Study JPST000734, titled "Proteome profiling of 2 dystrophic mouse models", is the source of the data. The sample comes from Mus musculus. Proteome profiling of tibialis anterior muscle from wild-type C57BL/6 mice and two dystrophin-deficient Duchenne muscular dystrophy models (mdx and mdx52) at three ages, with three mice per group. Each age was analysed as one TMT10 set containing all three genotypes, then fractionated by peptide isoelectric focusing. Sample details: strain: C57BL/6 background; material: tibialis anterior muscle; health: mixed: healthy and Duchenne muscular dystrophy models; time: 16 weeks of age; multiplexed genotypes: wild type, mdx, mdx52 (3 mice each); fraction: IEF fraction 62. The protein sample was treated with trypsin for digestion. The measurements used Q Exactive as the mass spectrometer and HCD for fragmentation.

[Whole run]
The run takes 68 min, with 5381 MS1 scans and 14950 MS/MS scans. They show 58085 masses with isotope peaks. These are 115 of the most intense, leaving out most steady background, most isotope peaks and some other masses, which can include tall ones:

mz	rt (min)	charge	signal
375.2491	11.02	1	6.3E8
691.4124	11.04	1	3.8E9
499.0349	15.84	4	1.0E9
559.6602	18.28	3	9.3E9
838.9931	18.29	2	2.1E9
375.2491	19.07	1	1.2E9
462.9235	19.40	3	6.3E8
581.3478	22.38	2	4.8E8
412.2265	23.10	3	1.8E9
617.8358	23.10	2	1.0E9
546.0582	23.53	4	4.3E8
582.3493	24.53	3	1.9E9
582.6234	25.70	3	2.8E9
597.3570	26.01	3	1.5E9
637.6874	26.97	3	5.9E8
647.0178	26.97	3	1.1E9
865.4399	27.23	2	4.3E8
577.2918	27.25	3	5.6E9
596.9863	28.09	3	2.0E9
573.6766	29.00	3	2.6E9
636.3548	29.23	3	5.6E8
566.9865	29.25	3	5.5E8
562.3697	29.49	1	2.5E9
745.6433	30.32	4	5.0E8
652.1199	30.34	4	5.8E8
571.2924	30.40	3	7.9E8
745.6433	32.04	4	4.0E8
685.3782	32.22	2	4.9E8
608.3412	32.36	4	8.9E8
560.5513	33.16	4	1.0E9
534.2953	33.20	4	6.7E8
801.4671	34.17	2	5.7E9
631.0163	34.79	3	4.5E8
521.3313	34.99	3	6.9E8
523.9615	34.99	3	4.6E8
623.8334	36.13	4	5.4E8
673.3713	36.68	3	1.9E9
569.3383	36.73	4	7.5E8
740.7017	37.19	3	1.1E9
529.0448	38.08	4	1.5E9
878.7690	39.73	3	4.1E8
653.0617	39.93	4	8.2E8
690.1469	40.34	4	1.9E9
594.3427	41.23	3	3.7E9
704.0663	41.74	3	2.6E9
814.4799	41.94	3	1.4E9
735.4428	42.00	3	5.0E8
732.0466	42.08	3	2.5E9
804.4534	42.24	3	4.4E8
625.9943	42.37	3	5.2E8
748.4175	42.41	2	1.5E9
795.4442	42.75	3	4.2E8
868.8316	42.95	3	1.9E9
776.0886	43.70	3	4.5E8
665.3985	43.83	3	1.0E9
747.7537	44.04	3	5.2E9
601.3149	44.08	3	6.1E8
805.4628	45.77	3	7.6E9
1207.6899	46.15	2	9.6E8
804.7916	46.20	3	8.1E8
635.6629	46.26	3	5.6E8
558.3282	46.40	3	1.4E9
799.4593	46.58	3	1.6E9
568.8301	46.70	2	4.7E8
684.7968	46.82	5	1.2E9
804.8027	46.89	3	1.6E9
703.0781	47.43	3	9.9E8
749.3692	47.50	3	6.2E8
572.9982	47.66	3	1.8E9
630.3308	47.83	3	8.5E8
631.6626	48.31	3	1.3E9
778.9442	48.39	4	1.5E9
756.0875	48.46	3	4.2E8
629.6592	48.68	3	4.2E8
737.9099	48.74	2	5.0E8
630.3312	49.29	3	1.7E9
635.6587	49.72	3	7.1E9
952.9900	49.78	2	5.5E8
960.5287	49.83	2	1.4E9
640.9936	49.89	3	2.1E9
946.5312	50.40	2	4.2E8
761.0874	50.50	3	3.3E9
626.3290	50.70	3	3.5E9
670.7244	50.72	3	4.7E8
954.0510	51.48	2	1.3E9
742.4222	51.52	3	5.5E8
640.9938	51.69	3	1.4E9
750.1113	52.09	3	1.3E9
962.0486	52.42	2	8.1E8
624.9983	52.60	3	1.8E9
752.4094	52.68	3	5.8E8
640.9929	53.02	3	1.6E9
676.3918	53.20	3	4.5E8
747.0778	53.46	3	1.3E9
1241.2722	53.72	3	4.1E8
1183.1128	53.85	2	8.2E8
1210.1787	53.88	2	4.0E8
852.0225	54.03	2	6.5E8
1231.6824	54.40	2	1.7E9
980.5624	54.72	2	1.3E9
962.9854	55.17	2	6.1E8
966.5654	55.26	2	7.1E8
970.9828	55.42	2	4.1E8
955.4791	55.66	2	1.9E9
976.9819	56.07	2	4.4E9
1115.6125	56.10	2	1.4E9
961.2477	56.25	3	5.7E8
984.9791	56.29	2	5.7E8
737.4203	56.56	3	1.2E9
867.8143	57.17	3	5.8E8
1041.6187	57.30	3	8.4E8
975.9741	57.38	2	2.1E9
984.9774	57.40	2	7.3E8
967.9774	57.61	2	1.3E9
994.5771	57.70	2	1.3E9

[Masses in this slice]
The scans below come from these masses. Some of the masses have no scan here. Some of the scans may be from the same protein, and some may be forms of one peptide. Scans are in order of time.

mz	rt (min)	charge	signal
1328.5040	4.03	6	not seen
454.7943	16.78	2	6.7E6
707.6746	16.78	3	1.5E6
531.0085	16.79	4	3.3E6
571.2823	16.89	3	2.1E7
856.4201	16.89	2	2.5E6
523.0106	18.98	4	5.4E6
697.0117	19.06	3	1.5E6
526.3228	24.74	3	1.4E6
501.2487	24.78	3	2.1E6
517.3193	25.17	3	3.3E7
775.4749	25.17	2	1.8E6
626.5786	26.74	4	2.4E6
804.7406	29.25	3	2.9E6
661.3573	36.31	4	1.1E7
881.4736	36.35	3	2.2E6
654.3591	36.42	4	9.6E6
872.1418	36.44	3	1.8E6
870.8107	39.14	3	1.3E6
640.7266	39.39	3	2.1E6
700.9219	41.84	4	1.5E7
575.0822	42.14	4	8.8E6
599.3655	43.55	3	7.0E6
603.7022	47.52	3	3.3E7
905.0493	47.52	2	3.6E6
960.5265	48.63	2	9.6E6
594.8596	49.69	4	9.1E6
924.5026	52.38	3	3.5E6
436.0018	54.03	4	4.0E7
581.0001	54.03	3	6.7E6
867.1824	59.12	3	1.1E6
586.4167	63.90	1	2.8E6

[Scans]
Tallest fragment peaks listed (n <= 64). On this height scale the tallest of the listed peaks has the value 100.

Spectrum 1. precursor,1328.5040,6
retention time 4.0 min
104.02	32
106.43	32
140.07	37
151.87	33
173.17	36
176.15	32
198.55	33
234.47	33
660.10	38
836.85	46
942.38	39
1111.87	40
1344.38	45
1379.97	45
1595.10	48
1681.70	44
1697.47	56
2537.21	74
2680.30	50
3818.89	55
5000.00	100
Fragment annotation: nothing assigned
Candidate: unknown

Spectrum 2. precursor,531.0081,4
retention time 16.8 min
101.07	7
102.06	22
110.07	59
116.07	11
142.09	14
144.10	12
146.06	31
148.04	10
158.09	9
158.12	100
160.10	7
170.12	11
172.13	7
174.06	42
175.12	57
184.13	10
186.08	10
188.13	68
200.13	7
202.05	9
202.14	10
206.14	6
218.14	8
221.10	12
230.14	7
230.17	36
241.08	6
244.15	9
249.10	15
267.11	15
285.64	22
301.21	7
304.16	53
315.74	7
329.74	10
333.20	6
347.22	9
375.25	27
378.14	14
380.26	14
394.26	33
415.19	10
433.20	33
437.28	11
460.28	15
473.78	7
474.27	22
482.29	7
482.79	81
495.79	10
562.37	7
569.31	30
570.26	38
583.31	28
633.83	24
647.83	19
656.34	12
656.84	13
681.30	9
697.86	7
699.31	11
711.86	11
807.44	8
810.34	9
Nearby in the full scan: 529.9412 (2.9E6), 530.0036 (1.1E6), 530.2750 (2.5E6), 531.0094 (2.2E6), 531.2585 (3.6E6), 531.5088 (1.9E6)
Fragment annotation:
175.12,y1 +R
304.16,y2 +E
433.20,y3 +E
570.26,y4 +H
285.64,y4²⁺
699.31,y5 +E
301.21,b1 +(tmt)-A
329.74,b2²⁺ +K(tmt)
394.26,b3²⁺ +E
474.27,b4²⁺ +C(cam)
583.31,b5²⁺ +W(diox)
647.83,b6²⁺ +E
711.86,b7²⁺ +Q
158.09,y1-NH3
415.19,y3-H2O
681.30,y5-H2O
810.34,y6-NH3
101.07,immonium Q
102.06,immonium E
110.07,immonium H
230.17,whole tag
Candidate: (tmt)-AK(tmt)EC(cam)W(diox)EQEHEER
Estimated confidence: 90%
Alternative assignments: n/a

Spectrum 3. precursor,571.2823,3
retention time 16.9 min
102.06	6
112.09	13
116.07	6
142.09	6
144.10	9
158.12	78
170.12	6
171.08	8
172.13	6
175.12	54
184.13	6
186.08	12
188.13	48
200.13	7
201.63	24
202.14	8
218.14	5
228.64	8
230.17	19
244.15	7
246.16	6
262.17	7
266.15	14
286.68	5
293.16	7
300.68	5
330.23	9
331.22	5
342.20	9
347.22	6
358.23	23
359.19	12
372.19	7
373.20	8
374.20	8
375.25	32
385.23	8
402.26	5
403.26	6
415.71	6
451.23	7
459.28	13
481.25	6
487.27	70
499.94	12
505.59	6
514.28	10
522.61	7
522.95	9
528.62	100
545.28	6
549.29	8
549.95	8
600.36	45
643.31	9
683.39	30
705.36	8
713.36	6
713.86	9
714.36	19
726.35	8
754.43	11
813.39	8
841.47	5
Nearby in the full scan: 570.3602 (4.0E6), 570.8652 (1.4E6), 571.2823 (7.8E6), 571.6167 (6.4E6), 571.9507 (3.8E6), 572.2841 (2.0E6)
Fragment annotation:
175.12,y1 +R
331.22,y2 +R
402.26,y3 +A
201.63,y3²⁺
266.15,y4²⁺ +E
358.23,b1 +(tmt)-Q
487.27,b2 +E
600.36,b3 +L
385.23,y3-NH3
514.28,y4-NH3
643.31,y5-NH3
683.39,b4-CH4SO
754.43,b5-CH4SO
330.23,a1
459.28,a2
549.95,p-CH4SO³⁺
102.06,immonium E
112.09,immonium R-NH3
230.17,whole tag
Candidate: (tmt)-QELM(ox)ASM(ox)EEARR
Estimated confidence: 99%
Alternative assignments: n/a

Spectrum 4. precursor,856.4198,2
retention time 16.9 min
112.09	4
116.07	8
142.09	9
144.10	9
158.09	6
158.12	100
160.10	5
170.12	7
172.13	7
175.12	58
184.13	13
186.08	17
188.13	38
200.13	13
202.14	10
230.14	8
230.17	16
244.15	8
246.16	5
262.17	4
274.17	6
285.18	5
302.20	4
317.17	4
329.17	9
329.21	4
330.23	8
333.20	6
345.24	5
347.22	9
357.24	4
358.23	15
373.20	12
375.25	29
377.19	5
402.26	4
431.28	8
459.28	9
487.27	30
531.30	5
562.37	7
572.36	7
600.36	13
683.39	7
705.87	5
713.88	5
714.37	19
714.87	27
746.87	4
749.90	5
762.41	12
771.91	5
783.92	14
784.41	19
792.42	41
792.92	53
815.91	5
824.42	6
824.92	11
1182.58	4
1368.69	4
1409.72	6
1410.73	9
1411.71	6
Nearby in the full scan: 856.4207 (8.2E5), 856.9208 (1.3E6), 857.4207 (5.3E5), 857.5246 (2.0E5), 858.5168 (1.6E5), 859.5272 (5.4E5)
Same neutral mass as scan 3, in a different charge state and at about the same time. Shared peaks include scan 3's b1, b2, b3, y1 and y3.
Fragment annotation:
175.12,y1 +R
402.26,y3 +AR
531.30,y4 +E
358.23,b1 +(tmt)-Q
487.27,b2 +E
600.36,b3 +L
158.09,y1-NH3
683.39,b4-CH4SO
330.23,a1
459.28,a2
572.36,a3
824.42,p-CH4SO²⁺
112.09,immonium R-NH3
230.17,whole tag
824.92,p-CH4SO²⁺ iso1
Candidate: (tmt)-QELM(ox)ASM(ox)EEARR
Estimated confidence: 99%
Alternative assignments: n/a

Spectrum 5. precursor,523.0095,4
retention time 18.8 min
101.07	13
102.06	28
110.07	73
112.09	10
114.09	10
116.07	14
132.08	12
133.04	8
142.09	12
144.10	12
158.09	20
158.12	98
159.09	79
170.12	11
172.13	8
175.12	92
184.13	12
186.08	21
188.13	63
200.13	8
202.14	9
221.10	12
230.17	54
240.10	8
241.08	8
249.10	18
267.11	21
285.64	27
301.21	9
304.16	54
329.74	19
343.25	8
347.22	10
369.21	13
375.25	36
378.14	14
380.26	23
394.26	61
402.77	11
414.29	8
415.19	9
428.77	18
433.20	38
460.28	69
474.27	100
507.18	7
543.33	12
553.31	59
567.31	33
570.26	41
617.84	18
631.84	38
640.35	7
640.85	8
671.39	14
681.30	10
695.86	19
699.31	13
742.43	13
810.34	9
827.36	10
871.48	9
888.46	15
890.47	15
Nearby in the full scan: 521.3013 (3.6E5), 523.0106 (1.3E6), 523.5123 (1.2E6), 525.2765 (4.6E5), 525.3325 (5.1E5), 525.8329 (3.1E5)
Relative to scan 2, the neutral mass is about 31.99 Da lighter. Recurring here: that scan's b3²⁺, b4²⁺, y1, y2, y3, y4, y4²⁺ and y5. Shifted by that mass, divided by the ion's charge: scan 2's b5²⁺ to 567.31, b6²⁺ to 631.84, b7²⁺ to 695.86.
Fragment annotation:
175.12,y1 +R
304.16,y2 +E
433.20,y3 +E
570.26,y4 +H
285.64,y4²⁺
699.31,y5 +E
827.36,y6 +Q
301.21,b1 +(tmt)-A
329.74,b2²⁺ +K(tmt)
394.26,b3²⁺ +E
474.27,b4²⁺ +C(cam)
567.31,b5²⁺ +W
631.84,b6²⁺ +E
695.86,b7²⁺ +Q
158.09,y1-NH3
415.19,y3-H2O
681.30,y5-H2O
810.34,y6-NH3
249.10,EH-H2O internal
267.11,EH internal
101.07,immonium Q
102.06,immonium E
110.07,immonium H
112.09,immonium R-NH3
133.04,immonium C(cam)
159.09,immonium W
230.17,whole tag
Candidate: (tmt)-AK(tmt)EC(cam)WEQEHEER
Estimated confidence: 99%
Alternative assignments: n/a

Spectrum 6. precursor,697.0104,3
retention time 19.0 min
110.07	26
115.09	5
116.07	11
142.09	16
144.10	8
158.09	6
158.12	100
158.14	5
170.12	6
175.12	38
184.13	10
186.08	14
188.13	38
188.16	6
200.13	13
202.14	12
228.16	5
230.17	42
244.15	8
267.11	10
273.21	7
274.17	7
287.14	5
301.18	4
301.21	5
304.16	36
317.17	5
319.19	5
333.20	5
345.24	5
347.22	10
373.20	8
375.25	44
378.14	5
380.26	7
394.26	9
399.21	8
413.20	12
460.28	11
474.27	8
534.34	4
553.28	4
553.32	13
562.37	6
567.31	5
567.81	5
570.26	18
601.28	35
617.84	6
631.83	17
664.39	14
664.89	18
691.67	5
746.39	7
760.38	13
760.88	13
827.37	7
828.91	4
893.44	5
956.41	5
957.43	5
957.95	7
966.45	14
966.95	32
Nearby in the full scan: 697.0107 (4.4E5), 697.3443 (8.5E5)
The same neutral mass as scan 5, in a different charge state and at about the same time. Recurring here: scan 5's b3²⁺, b4²⁺, b5²⁺, b6²⁺, y1, y2, y4 and y6.
Fragment annotation:
175.12,y1 +R
304.16,y2 +E
570.26,y4 +HE
827.37,y6 +QE
956.41,y7 +E
301.21,b1 +(tmt)-A
394.26,b3²⁺ +K(tmt)E
474.27,b4²⁺ +C(cam)
567.31,b5²⁺ +W
631.83,b6²⁺ +E
760.38,b8²⁺ +QE
828.91,b9²⁺ +H
893.44,b10²⁺ +E
158.09,y1-NH3
287.14,y2-NH3
273.21,a1
110.07,immonium H
230.17,whole tag
567.81,b5²⁺ iso1
760.88,b8²⁺ iso1
Candidate: (tmt)-AK(tmt)EC(cam)WEQEHEER
Estimated confidence: 99%
Alternative assignments: n/a

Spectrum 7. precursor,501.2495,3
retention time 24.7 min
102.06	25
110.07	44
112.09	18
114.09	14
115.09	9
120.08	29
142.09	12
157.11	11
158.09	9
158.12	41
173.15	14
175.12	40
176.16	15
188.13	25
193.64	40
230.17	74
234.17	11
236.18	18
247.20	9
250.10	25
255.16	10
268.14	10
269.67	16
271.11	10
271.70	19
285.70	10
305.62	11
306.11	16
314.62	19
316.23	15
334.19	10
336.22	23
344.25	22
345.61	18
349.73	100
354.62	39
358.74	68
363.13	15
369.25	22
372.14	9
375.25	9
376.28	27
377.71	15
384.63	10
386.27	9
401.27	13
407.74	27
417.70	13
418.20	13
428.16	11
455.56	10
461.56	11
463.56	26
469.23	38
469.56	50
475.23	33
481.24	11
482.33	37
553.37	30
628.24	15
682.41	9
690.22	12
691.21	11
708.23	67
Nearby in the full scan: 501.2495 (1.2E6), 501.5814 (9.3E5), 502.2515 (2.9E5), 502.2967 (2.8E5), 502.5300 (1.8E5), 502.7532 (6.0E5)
Fragment annotation: nothing assigned
Candidate: unidentified

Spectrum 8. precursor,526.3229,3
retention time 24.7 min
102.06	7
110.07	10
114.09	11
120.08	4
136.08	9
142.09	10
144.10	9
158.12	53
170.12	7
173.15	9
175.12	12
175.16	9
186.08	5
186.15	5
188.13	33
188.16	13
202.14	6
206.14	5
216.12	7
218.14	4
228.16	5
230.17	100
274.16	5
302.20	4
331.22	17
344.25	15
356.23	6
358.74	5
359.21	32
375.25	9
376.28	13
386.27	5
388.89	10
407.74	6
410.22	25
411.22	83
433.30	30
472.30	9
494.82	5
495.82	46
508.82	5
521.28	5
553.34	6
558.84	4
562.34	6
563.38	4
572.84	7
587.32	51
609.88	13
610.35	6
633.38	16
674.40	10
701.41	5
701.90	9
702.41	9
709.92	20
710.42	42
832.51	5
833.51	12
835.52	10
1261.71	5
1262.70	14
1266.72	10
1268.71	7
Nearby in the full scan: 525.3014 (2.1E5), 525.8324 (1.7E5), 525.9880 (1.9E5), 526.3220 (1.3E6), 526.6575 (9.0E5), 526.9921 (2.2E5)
Fragment annotation:
376.28,y1 +K(tmt)
433.30,y2 +G
562.34,y3 +E
633.38,y4 +A
495.82,y5²⁺ +K(tmt)
553.34,y6²⁺ +D
609.88,y7²⁺ +I
359.21,b1 +(tmt)-E
472.30,b2 +I
587.32,b3 +D
572.84,b6²⁺ +K(tmt)AE
331.22,a1
102.06,immonium E
230.17,whole tag
Candidate: (tmt)-EIDK(tmt)AEGK(tmt)
Estimated confidence: 99%
Alternative assignments: n/a

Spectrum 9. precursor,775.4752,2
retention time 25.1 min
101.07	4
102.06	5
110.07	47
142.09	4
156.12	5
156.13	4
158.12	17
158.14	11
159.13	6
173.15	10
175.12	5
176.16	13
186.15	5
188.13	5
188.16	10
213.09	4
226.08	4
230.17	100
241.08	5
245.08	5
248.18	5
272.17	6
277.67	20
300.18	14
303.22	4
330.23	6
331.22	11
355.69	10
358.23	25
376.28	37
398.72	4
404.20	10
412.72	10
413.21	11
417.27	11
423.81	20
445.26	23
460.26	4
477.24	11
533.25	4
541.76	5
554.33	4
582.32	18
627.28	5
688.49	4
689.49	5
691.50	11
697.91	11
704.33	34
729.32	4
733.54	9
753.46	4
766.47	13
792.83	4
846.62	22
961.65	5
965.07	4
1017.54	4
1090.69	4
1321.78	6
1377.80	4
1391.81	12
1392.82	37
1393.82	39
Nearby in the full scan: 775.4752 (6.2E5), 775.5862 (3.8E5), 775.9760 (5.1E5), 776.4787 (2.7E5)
Fragment annotation:
376.28,y1 +K(tmt)
733.54,y2 +K(tmt)
846.62,y3 +I
961.65,y4 +D
1090.69,y5 +E
331.22,b1 +(tmt)-T
460.26,b2 +E
704.33,b4 +ED
303.22,a1
766.47,p-H2O²⁺
102.06,immonium E
230.17,whole tag
Candidate: (tmt)-TEEDIK(tmt)K(tmt)
Estimated confidence: 85%
Alternative assignments: (tmt)-TEEDLK(tmt)K(tmt), probability 15%

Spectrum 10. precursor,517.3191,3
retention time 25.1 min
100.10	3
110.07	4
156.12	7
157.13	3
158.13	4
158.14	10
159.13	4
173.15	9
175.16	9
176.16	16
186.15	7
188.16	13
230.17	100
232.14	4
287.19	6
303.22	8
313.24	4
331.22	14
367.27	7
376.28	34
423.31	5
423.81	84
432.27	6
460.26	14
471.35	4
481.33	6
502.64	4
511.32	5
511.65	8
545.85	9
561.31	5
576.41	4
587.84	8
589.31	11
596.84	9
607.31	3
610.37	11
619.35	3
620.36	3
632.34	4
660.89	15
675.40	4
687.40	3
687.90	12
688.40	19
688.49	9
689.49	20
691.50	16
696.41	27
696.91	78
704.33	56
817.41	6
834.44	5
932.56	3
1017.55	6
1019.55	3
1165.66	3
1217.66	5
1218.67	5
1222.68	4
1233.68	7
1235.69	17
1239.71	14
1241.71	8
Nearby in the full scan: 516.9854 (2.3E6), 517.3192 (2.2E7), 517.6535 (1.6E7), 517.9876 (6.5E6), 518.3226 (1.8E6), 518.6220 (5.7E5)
The same neutral mass as scan 9, at another charge and at about the same time. Shared peaks include scan 9's b1, b2, b4 and y1.
Fragment annotation:
376.28,y1 +K(tmt)
367.27,y2²⁺ +K(tmt)
423.81,y3²⁺ +I
481.33,y4²⁺ +D
545.85,y5²⁺ +E
610.37,y6²⁺ +E
331.22,b1 +(tmt)-T
460.26,b2 +E
589.31,b3 +E
704.33,b4 +D
817.41,b5 +I
587.84,b6²⁺ +K(tmt)
303.22,a1
432.27,a2
561.31,a3
511.32,p-H2O³⁺
230.17,whole tag
511.65,p-H2O³⁺ iso1
Candidate: (tmt)-TEEDIK(tmt)K(tmt)
Estimated confidence: 85%
Alternative assignments: (tmt)-TEEDLK(tmt)K(tmt), probability 15%

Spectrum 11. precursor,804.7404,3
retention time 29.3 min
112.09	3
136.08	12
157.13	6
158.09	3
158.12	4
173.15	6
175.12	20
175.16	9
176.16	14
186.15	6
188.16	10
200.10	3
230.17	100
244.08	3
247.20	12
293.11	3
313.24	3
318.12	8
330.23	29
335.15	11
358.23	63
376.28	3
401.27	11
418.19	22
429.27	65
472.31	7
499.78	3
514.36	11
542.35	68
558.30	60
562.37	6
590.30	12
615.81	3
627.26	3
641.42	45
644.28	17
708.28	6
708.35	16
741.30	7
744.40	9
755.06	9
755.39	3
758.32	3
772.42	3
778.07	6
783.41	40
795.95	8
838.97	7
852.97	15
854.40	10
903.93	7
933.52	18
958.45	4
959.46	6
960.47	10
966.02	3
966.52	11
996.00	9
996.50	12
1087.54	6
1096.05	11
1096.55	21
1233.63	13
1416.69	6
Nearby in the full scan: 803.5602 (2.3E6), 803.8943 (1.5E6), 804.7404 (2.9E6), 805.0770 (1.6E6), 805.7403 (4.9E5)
Fragment annotation:
175.12,y1 +R
335.15,y2 +C(cam)
708.28,y5 +PEM(ox)
590.30,y7²⁺ +K(tmt)N
358.23,b1 +(tmt)-Q
429.27,b2 +A
542.35,b3 +I
641.42,b4 +V
933.52,b6 +YE
1233.63,b9 +GQD
795.95,b10²⁺ +K(tmt)
852.97,b11²⁺ +N
966.02,b13²⁺ +PE
158.09,y1-NH3
318.12,y2-NH3
418.19,y3-CH4SO
644.28,y5-CH4SO
758.32,y6-CH4SO
558.30,y7-CH4SO²⁺
330.23,a1
401.27,a2
514.36,a3
783.41,p-CH4SO³⁺
293.11,YE internal
472.31,K(tmt)N internal
112.09,immonium R-NH3
136.08,immonium Y
230.17,whole tag
Candidate: (tmt)-QAIVYEGQDK(tmt)NPEM(ox)C(cam)R
Estimated confidence: 99%
Alternative assignments: n/a

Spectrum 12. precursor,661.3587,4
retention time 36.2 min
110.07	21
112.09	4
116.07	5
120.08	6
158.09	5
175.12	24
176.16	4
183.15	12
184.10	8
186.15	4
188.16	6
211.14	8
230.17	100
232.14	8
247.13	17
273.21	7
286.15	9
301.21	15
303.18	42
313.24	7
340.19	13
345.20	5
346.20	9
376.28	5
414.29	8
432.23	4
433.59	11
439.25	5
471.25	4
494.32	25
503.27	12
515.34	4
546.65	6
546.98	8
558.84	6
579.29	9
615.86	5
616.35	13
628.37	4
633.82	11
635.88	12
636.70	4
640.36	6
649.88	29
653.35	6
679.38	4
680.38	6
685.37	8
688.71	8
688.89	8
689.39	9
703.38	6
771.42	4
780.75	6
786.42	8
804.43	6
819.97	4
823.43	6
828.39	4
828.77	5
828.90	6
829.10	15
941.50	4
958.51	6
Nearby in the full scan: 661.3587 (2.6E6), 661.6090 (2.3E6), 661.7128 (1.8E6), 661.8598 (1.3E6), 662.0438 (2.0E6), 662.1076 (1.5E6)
Fragment annotation:
175.12,y1 +R
303.18,y2 +Q
579.29,y4 +FE
828.39,y10²⁺
301.21,b1 +(tmt)-A
414.29,b2 +I
515.34,b3 +T
494.32,b5²⁺ +K(tmt)D
558.84,b6²⁺ +E
615.86,b7²⁺ +N
680.38,b8²⁺ +E
688.71,b11³⁺ +W(diox)K(tmt)E
780.75,b13³⁺ +FE
158.09,y1-NH3
286.15,y2-NH3
633.82,y7-NH3²⁺
273.21,a1
703.38,TK(tmt)DE internal
112.09,immonium R-NH3
120.08,immonium F
230.17,whole tag
828.90,y10²⁺ iso1
Candidate: (tmt)-AITK(tmt)DENEW(diox)K(tmt)EFEQR
Estimated confidence: 85%
Alternative assignments: anything else, probability 15%

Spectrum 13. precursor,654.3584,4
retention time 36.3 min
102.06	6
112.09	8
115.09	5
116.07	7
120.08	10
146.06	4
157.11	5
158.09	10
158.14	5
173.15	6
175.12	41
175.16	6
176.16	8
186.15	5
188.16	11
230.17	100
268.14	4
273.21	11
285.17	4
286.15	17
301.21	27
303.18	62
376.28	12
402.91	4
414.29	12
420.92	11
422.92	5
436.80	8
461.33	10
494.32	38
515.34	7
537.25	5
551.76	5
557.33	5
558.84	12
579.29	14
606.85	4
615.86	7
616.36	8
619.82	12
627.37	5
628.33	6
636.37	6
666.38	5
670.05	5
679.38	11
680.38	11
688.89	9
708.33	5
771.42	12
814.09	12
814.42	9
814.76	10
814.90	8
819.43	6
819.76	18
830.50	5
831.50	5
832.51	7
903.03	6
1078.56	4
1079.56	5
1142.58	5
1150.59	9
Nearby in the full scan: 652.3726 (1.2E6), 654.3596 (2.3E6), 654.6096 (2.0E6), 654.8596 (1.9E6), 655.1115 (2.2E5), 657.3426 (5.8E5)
Compared with scan 12, the neutral mass is about 28.00 Da lighter. The peaks in common include scan 12's b3, b5²⁺, b6²⁺, b7²⁺, b8²⁺, y1, y2 and y4. Moved by the same mass, divided by the ion's charge: scan 12's b11³⁺ to 679.38, b13³⁺ to 771.42.
Fragment annotation:
175.12,y1 +R
303.18,y2 +Q
579.29,y4 +FE
708.33,y5 +E
628.33,y7²⁺ +W(kyn)K(tmt)
301.21,b1 +(tmt)-A
414.29,b2 +I
515.34,b3 +T
436.80,b4²⁺ +K(tmt)
494.32,b5²⁺ +D
558.84,b6²⁺ +E
615.86,b7²⁺ +N
680.38,b8²⁺ +E
636.37,b10³⁺ +W(kyn)K(tmt)
679.38,b11³⁺ +E
771.42,b13³⁺ +FE
157.11,y1-H2O
158.09,y1-NH3
285.17,y2-H2O
286.15,y2-NH3
619.82,y7-NH3²⁺
606.85,b7-H2O²⁺
273.21,a1
102.06,immonium E
112.09,immonium R-NH3
120.08,immonium F
230.17,whole tag
616.36,b7²⁺ iso1
Candidate: (tmt)-AITK(tmt)DENEW(kyn)K(tmt)EFEQR
Estimated confidence: 90%
Alternative assignments: n/a

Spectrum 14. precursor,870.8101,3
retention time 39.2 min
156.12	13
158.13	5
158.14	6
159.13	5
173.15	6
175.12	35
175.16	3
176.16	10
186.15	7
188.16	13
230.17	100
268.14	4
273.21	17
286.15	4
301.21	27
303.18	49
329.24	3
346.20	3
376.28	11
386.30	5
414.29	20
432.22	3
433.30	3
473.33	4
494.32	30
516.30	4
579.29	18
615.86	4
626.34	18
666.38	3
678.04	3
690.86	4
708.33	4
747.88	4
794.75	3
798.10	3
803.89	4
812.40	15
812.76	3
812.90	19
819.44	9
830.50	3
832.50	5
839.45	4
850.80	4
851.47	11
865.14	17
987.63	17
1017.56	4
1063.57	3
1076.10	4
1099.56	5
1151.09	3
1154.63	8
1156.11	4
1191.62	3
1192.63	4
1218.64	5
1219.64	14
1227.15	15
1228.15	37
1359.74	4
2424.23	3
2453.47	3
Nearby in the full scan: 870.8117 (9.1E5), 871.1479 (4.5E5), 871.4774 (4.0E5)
Against scan 13, the neutral mass is about 4.00 Da lighter. Shared peaks include scan 13's b1, b2, b5²⁺, b7²⁺, y1, y2, y4 and y5. Shifted by that mass, divided by the ion's charge: scan 13's y7²⁺ to 626.34.
Fragment annotation:
175.12,y1 +R
303.18,y2 +Q
432.22,y3 +E
579.29,y4 +F
708.33,y5 +E
626.34,y7²⁺ +WK(tmt)
690.86,y8²⁺ +E
747.88,y9²⁺ +N
812.40,y10²⁺ +E
301.21,b1 +(tmt)-A
414.29,b2 +I
987.63,b5 +TK(tmt)D
494.32,b5²⁺
615.86,b7²⁺ +EN
1359.74,b8 +E
1154.63,b13²⁺
1218.64,b14²⁺ +Q
286.15,y2-NH3
803.89,y10-NH3²⁺
273.21,a1
386.30,a2
865.14,p-NH3³⁺
230.17,whole tag
812.90,y10²⁺ iso1
Candidate: (tmt)-AITK(tmt)DENEWK(tmt)EFEQR
Estimated confidence: 99%
Alternative assignments: n/a

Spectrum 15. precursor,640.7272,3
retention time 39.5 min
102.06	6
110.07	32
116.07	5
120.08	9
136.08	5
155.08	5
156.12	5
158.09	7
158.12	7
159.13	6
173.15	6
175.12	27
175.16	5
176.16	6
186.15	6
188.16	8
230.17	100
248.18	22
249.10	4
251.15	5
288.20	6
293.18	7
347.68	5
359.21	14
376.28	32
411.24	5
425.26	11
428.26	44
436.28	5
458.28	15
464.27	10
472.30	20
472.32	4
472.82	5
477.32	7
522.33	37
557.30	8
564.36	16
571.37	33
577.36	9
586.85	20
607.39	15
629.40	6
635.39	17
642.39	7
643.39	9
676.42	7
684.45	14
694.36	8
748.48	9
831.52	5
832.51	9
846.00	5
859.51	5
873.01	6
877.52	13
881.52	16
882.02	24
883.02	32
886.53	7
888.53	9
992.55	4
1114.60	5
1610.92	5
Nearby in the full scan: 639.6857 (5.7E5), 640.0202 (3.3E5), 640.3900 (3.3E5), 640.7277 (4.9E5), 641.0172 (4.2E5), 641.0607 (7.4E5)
Fragment annotation:
376.28,y1 +K(tmt)
477.32,y2 +T
564.36,y3 +S
635.39,y4 +A
748.48,y5 +L
877.52,y6 +E
992.55,y7 +D
458.28,b1 +(tmt)-K(succ)
571.37,b2 +L
522.33,b4²⁺ +K(tmt)D
586.85,b5²⁺ +E
643.39,b6²⁺ +L
859.51,y6-H2O
102.06,immonium E
230.17,whole tag
Candidate: (tmt)-K(succ)LK(tmt)DELASTK(tmt)
Estimated confidence: 90%
Alternative assignments: n/a

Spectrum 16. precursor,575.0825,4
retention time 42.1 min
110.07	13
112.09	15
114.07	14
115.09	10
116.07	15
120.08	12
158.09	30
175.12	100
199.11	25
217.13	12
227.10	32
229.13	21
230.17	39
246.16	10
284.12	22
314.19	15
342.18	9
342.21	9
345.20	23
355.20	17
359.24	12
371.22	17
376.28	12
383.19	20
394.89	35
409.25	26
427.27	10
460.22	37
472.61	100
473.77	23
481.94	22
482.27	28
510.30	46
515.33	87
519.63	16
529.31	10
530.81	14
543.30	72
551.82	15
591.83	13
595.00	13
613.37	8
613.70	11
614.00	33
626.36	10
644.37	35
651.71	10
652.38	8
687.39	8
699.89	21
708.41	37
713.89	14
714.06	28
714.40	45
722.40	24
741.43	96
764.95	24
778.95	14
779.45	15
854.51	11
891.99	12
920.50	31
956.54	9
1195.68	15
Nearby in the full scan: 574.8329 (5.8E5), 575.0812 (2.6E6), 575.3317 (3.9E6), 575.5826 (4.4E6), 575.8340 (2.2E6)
Fragment annotation:
175.12,y1 +R
246.16,y2 +A
359.24,y3 +I
515.33,y5 +GV
644.37,y6 +E
741.43,y7 +P
371.22,y7²⁺
854.51,y8 +I
1195.68,y11 +PPF
613.37,y14³⁺ +K(tmt)ER
651.71,y15³⁺ +D
345.20,b1 +(tmt)-D
460.22,b2 +D
409.25,b3²⁺ +K(tmt)
473.77,b4²⁺ +E
551.82,b5²⁺ +R
722.40,b8²⁺ +PPF
481.94,b8³⁺
778.95,b9²⁺ +I
519.63,b9³⁺
891.99,b11²⁺ +PE
595.00,b11³⁺
920.50,b12²⁺ +G
614.00,b12³⁺
708.41,b15³⁺ +VIA
158.09,y1-NH3
229.13,y2-NH3
342.21,y3-NH3
626.36,y6-H2O
543.30,b5-NH3²⁺
591.83,b6-NH3²⁺
713.89,b8-NH3²⁺
199.11,PE-CO internal
227.10,PE internal
284.12,PEG internal
342.18,PPF internal
383.19,PEGV internal
112.09,immonium R-NH3
120.08,immonium F
230.17,whole tag
482.27,b8³⁺ iso1
613.70,y14³⁺ iso1
779.45,b9²⁺ iso1
Candidate: (tmt)-DDK(tmt)ERPPFIPEGVIAR
Estimated confidence: 99%
Alternative assignments: n/a

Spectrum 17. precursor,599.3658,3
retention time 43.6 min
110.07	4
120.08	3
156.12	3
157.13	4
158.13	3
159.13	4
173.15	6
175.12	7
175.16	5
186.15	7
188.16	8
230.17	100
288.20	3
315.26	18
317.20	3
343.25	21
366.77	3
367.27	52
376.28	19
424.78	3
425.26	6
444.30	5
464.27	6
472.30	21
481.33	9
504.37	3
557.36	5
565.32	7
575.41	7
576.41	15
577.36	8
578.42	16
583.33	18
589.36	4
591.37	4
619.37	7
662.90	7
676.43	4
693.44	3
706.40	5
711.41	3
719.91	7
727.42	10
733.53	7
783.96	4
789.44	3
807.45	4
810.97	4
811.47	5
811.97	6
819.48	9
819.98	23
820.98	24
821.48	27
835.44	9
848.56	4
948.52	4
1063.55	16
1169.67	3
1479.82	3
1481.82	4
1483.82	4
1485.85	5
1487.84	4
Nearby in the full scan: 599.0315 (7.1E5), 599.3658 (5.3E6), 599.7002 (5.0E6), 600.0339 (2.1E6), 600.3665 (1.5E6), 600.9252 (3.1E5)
Fragment annotation:
376.28,y1 +K(tmt)
733.53,y2 +K(tmt)
367.27,y2²⁺
848.56,y3 +D
424.78,y3²⁺
481.33,y4²⁺ +L
589.36,y6²⁺ +SE
662.90,y7²⁺ +F
727.42,y8²⁺ +E
343.25,b1 +(tmt)-I
472.30,b2 +E
619.37,b3 +F
706.40,b4 +S
835.44,b5 +E
948.52,b6 +L
1063.55,b7 +D
315.26,a1
444.30,a2
591.37,a3
807.45,a5
120.08,immonium F
230.17,whole tag
Candidate: (tmt)-IEFSELDK(tmt)K(tmt)
Estimated confidence: 99%
Alternative assignments: n/a

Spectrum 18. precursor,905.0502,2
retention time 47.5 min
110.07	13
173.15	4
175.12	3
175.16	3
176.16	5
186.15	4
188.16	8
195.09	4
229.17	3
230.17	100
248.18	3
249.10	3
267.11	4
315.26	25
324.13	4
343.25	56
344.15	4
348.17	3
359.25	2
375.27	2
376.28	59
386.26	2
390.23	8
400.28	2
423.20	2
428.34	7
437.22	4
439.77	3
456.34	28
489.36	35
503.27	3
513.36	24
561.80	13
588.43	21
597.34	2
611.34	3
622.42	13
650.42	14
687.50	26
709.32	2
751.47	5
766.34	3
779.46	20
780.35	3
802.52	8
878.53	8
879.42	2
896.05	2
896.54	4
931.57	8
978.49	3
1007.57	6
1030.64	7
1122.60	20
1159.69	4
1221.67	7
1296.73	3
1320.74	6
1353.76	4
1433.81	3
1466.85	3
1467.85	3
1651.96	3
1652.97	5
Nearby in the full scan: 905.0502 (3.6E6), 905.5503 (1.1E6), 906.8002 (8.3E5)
Fragment annotation:
376.28,y1 +K(tmt)
489.36,y2 +I
588.43,y3 +V
687.50,y4 +V
802.52,y5 +D
931.57,y6 +E
1030.64,y7 +V
1159.69,y8 +E
1296.73,y9 +H
1353.76,y10 +G
1466.85,y11 +L
343.25,b1 +(tmt)-L
456.34,b2 +L
513.36,b3 +G
650.42,b4 +H
779.46,b5 +E
878.53,b6 +V
439.77,b6²⁺
1007.57,b7 +E
1122.60,b8 +D
561.80,b8²⁺
1221.67,b9 +V
611.34,b9²⁺
1320.74,b10 +V
1433.81,b11 +I
359.25,y1-NH3
315.26,a1
428.34,a2
622.42,a4
751.47,a5
896.05,p-H2O²⁺
896.54,p-NH3²⁺
195.09,GH internal
249.10,HE-H2O internal
267.11,HE internal
324.13,GHE internal
344.15,VED internal
423.20,GHEV internal
437.22,LGHE internal
110.07,immonium H
230.17,whole tag
1467.85,y11 iso1
Candidate: (tmt)-LLGHEVEDVVIK(tmt)
Estimated confidence: 99%
Alternative assignments: n/a

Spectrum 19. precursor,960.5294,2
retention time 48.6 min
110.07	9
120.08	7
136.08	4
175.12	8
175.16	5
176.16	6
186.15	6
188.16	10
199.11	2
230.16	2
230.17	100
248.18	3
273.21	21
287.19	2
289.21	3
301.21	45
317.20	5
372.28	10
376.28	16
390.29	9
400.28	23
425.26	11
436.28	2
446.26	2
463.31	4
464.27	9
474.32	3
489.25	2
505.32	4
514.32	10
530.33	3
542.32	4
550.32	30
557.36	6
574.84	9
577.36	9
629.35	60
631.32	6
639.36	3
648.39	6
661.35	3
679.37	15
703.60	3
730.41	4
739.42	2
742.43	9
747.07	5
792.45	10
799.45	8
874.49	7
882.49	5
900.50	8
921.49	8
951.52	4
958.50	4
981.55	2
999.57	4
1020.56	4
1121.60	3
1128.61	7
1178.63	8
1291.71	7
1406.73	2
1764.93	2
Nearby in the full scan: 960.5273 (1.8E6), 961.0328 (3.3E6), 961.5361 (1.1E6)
Fragment annotation: nothing assigned
Candidate: no reliable match

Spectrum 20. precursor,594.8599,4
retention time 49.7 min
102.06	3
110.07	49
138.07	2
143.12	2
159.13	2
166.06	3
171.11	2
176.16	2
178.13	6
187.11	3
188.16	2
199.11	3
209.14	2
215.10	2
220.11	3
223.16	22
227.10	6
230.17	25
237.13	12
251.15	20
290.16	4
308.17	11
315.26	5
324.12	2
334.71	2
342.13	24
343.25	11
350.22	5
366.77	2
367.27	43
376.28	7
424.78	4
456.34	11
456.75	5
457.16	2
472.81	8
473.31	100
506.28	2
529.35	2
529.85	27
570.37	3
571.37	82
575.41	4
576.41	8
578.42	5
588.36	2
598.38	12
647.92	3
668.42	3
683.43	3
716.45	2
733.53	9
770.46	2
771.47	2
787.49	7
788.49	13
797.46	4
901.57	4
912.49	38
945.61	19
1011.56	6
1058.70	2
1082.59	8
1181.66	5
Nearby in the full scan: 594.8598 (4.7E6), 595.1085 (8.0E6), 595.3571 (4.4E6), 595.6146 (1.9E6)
Fragment annotation:
376.28,y1 +K(tmt)
733.53,y2 +K(tmt)
367.27,y2²⁺
424.78,y3²⁺ +D
945.61,y4 +P
473.31,y4²⁺
1058.70,y5 +L
529.85,y5²⁺
598.38,y6²⁺ +H
647.92,y7²⁺ +V
683.43,y8²⁺ +A
343.25,b1 +(tmt)-L
456.34,b2 +L
571.37,b3 +D
668.42,b4 +P
797.46,b5 +E
912.49,b6 +D
1011.56,b7 +V
1082.59,b8 +A
1181.66,b9 +V
315.26,a1
143.12,VA-CO internal
171.11,VA internal
187.11,DV-CO internal
199.11,PE-CO internal
209.14,VH-CO internal
215.10,DV internal
223.16,HL-CO internal
227.10,PE internal
237.13,VH internal
251.15,HL internal
308.17,AVH internal
324.12,DPE-H2O internal
342.13,DPE internal
350.22,VHL internal
457.16,DPED internal
102.06,immonium E
110.07,immonium H
230.17,whole tag
Candidate: (tmt)-LLDPEDVAVHLPDK(tmt)K(tmt)
Estimated confidence: 99%
Alternative assignments: n/a

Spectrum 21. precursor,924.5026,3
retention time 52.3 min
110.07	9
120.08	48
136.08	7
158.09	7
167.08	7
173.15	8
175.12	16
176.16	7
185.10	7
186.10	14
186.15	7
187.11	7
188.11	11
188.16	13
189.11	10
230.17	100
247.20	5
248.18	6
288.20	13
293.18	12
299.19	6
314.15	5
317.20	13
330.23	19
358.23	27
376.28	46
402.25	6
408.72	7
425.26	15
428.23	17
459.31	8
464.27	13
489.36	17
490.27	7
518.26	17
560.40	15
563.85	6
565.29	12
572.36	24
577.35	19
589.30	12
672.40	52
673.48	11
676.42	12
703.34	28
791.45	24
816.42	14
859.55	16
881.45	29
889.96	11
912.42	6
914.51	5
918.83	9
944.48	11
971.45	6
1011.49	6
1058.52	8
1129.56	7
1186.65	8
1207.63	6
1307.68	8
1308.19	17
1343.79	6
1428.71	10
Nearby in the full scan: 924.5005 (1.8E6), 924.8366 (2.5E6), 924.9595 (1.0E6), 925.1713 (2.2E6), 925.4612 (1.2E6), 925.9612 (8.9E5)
Fragment annotation:
376.28,y1 +K(tmt)
489.36,y2 +L
560.40,y3 +A
673.48,y4 +L
859.55,y6 +GE
572.36,y8²⁺ +QR
1343.79,y10 +AE
672.40,y10²⁺
914.51,y15²⁺
1207.63,y20²⁺
358.23,b1 +(tmt)-Q
518.26,b2 +C(cam)
589.30,b3 +A
703.34,b4 +N
816.42,b5 +L
944.48,b6 +Q
1058.52,b7 +N
1129.56,b8 +A
1428.71,b11 +IAD
330.23,a1
490.27,a2
918.83,p-NH3³⁺
230.17,whole tag
Candidate: (tmt)-QC(cam)ANLQNAIADAEQRGELALK(tmt)
Estimated confidence: 99%
Alternative assignments: n/a

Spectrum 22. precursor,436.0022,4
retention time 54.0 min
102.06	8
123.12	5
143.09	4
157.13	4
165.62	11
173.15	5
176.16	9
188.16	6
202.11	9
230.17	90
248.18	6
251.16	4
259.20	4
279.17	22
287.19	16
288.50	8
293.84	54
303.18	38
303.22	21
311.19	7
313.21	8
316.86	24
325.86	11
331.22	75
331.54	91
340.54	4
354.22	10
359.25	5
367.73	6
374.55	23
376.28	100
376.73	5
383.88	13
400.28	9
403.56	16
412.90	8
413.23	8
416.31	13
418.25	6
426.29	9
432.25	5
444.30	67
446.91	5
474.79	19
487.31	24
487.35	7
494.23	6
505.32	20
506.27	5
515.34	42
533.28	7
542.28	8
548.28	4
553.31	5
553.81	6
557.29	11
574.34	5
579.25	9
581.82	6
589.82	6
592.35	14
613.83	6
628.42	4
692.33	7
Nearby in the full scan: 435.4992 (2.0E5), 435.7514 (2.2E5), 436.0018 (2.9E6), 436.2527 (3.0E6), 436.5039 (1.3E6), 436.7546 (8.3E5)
Fragment annotation:
376.28,y1 +K(tmt)
505.32,y2 +E
592.35,y3 +S
557.29,y7²⁺
613.83,y8²⁺ +I
331.22,b1 +(tmt)-T
444.30,b2 +L
515.34,b3 +A
628.42,b4 +I
359.25,y1-NH3
487.31,y2-H2O
574.34,y3-H2O
548.28,y7-H2O²⁺
426.29,b2-H2O
303.22,a1
416.31,a2
487.35,a3
102.06,immonium E
230.17,whole tag
Candidate: (tmt)-TLAILQIESEK(tmt) with a calcium ion in place of two protons (+37.947 Da) (unlocalised)
Estimated confidence: 90%
Alternative assignments: n/a

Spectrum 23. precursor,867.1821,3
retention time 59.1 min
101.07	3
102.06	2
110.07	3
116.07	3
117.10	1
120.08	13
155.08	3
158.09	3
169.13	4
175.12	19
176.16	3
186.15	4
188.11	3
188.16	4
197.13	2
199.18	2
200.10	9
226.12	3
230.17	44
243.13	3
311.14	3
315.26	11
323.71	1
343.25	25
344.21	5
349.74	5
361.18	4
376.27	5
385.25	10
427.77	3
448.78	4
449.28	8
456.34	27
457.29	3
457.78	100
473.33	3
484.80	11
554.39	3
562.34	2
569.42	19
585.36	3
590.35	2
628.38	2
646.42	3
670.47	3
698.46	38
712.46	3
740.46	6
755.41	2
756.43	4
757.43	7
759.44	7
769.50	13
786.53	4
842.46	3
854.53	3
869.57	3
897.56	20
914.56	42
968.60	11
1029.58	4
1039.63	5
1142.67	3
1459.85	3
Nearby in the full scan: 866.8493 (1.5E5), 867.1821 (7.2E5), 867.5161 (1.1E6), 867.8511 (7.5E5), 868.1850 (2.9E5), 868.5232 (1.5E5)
Fragment annotation:
175.12,y1 +R
361.18,y3 +GE
914.56,y6 +PVK(tmt)
457.78,y6²⁺
1029.58,y7 +D
1142.67,y8 +L
628.38,y9²⁺ +L
1459.85,y11 +GF
343.25,b1 +(tmt)-L
456.34,b2 +L
569.42,b3 +L
698.46,b4 +E
769.50,b5 +A
897.56,b6 +Q
968.60,b7 +A
1039.63,b8 +A
158.09,y1-NH3
448.78,y6-H2O²⁺
315.26,a1
670.47,a4
869.57,a6
169.13,PV-CO internal
197.13,PV internal
200.10,AQ internal
243.13,LE internal
554.39,PVK(tmt) internal
101.07,immonium Q
102.06,immonium E
120.08,immonium F
230.17,whole tag
Candidate: (tmt)-LLLEAQAATGFLLDPVK(tmt)GER
Estimated confidence: 99%
Alternative assignments: n/a

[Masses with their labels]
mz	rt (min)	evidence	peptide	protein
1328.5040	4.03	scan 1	unlabelled	-
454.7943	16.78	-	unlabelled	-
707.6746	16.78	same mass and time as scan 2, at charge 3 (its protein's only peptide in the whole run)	(tmt)-AK(tmt)EC(cam)W(diox)EQEHEER	Tnni1 (rests on one peptide)
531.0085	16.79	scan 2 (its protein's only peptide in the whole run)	(tmt)-AK(tmt)EC(cam)W(diox)EQEHEER	Tnni1 (rests on one peptide)
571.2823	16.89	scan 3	(tmt)-QELM(ox)ASM(ox)EEARR	Plec
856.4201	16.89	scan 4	(tmt)-QELM(ox)ASM(ox)EEARR	Plec
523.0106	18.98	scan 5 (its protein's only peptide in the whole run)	(tmt)-AK(tmt)EC(cam)WEQEHEER	Tnni1 (rests on one peptide)
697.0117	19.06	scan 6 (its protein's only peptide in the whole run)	(tmt)-AK(tmt)EC(cam)WEQEHEER	Tnni1 (rests on one peptide)
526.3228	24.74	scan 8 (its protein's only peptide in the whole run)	(tmt)-EIDK(tmt)AEGK(tmt)	Sf3a2 (rests on one peptide)
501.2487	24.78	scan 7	unlabelled	-
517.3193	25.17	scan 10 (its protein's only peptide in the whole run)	(tmt)-TEEDIK(tmt)K(tmt)	Gas7 (or a close relative) (rests on one peptide)
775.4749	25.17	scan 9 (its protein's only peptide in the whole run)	(tmt)-TEEDIK(tmt)K(tmt)	Gas7 (or a close relative) (rests on one peptide)
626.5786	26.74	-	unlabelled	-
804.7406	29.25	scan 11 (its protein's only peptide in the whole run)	(tmt)-QAIVYEGQDK(tmt)NPEM(ox)C(cam)R	Ebf3 (or a close relative) (rests on one peptide)
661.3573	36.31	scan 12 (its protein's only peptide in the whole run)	(tmt)-AITK(tmt)DENEW(diox)K(tmt)EFEQR	Cdv3 (rests on one peptide)
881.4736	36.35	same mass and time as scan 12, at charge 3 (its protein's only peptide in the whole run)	(tmt)-AITK(tmt)DENEW(diox)K(tmt)EFEQR	Cdv3 (rests on one peptide)
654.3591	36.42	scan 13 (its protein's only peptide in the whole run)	(tmt)-AITK(tmt)DENEW(kyn)K(tmt)EFEQR	Cdv3 (rests on one peptide)
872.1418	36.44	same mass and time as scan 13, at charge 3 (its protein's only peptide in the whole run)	(tmt)-AITK(tmt)DENEW(kyn)K(tmt)EFEQR	Cdv3 (rests on one peptide)
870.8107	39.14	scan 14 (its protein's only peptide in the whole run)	(tmt)-AITK(tmt)DENEWK(tmt)EFEQR	Cdv3 (rests on one peptide)
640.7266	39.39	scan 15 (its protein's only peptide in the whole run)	(tmt)-K(succ)LK(tmt)DELASTK(tmt)	Bcap31 (rests on one peptide)
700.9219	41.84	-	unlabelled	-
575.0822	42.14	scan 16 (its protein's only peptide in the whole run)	(tmt)-DDK(tmt)ERPPFIPEGVIAR	Gtpbp4 (rests on one peptide)
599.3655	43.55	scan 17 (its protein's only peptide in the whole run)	(tmt)-IEFSELDK(tmt)K(tmt)	Pmm1 (rests on one peptide)
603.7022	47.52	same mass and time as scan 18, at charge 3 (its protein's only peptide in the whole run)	(tmt)-LLGHEVEDVVIK(tmt)	Upf1 (rests on one peptide)
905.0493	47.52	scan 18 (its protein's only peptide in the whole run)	(tmt)-LLGHEVEDVVIK(tmt)	Upf1 (rests on one peptide)
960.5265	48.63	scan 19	unlabelled	-
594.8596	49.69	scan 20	(tmt)-LLDPEDVAVHLPDK(tmt)K(tmt)	Utrn
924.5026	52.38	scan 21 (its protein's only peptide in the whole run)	(tmt)-QC(cam)ANLQNAIADAEQRGELALK(tmt)	KRT5 of Homo sapiens (or a close relative), a contaminant (rests on one peptide)
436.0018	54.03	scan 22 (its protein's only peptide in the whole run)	(tmt)-TLAILQIESEK(tmt) with a calcium ion in place of two protons (+37.947 Da); the site is not settled	Ndufb5 (rests on one peptide)
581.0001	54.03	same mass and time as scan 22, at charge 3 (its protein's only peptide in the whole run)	(tmt)-TLAILQIESEK(tmt) with a calcium ion in place of two protons (+37.947 Da) (unlocalised)	Ndufb5 (rests on one peptide)
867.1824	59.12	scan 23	(tmt)-LLLEAQAATGFLLDPVK(tmt)GER	Plec
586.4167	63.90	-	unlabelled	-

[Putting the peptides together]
- Scans 3, 4 and 23: 2 peptides of Plectin (Plec, Q9QXS1). These scans cover residues 2691-2702 and 3866-3885 of its 4691 residues.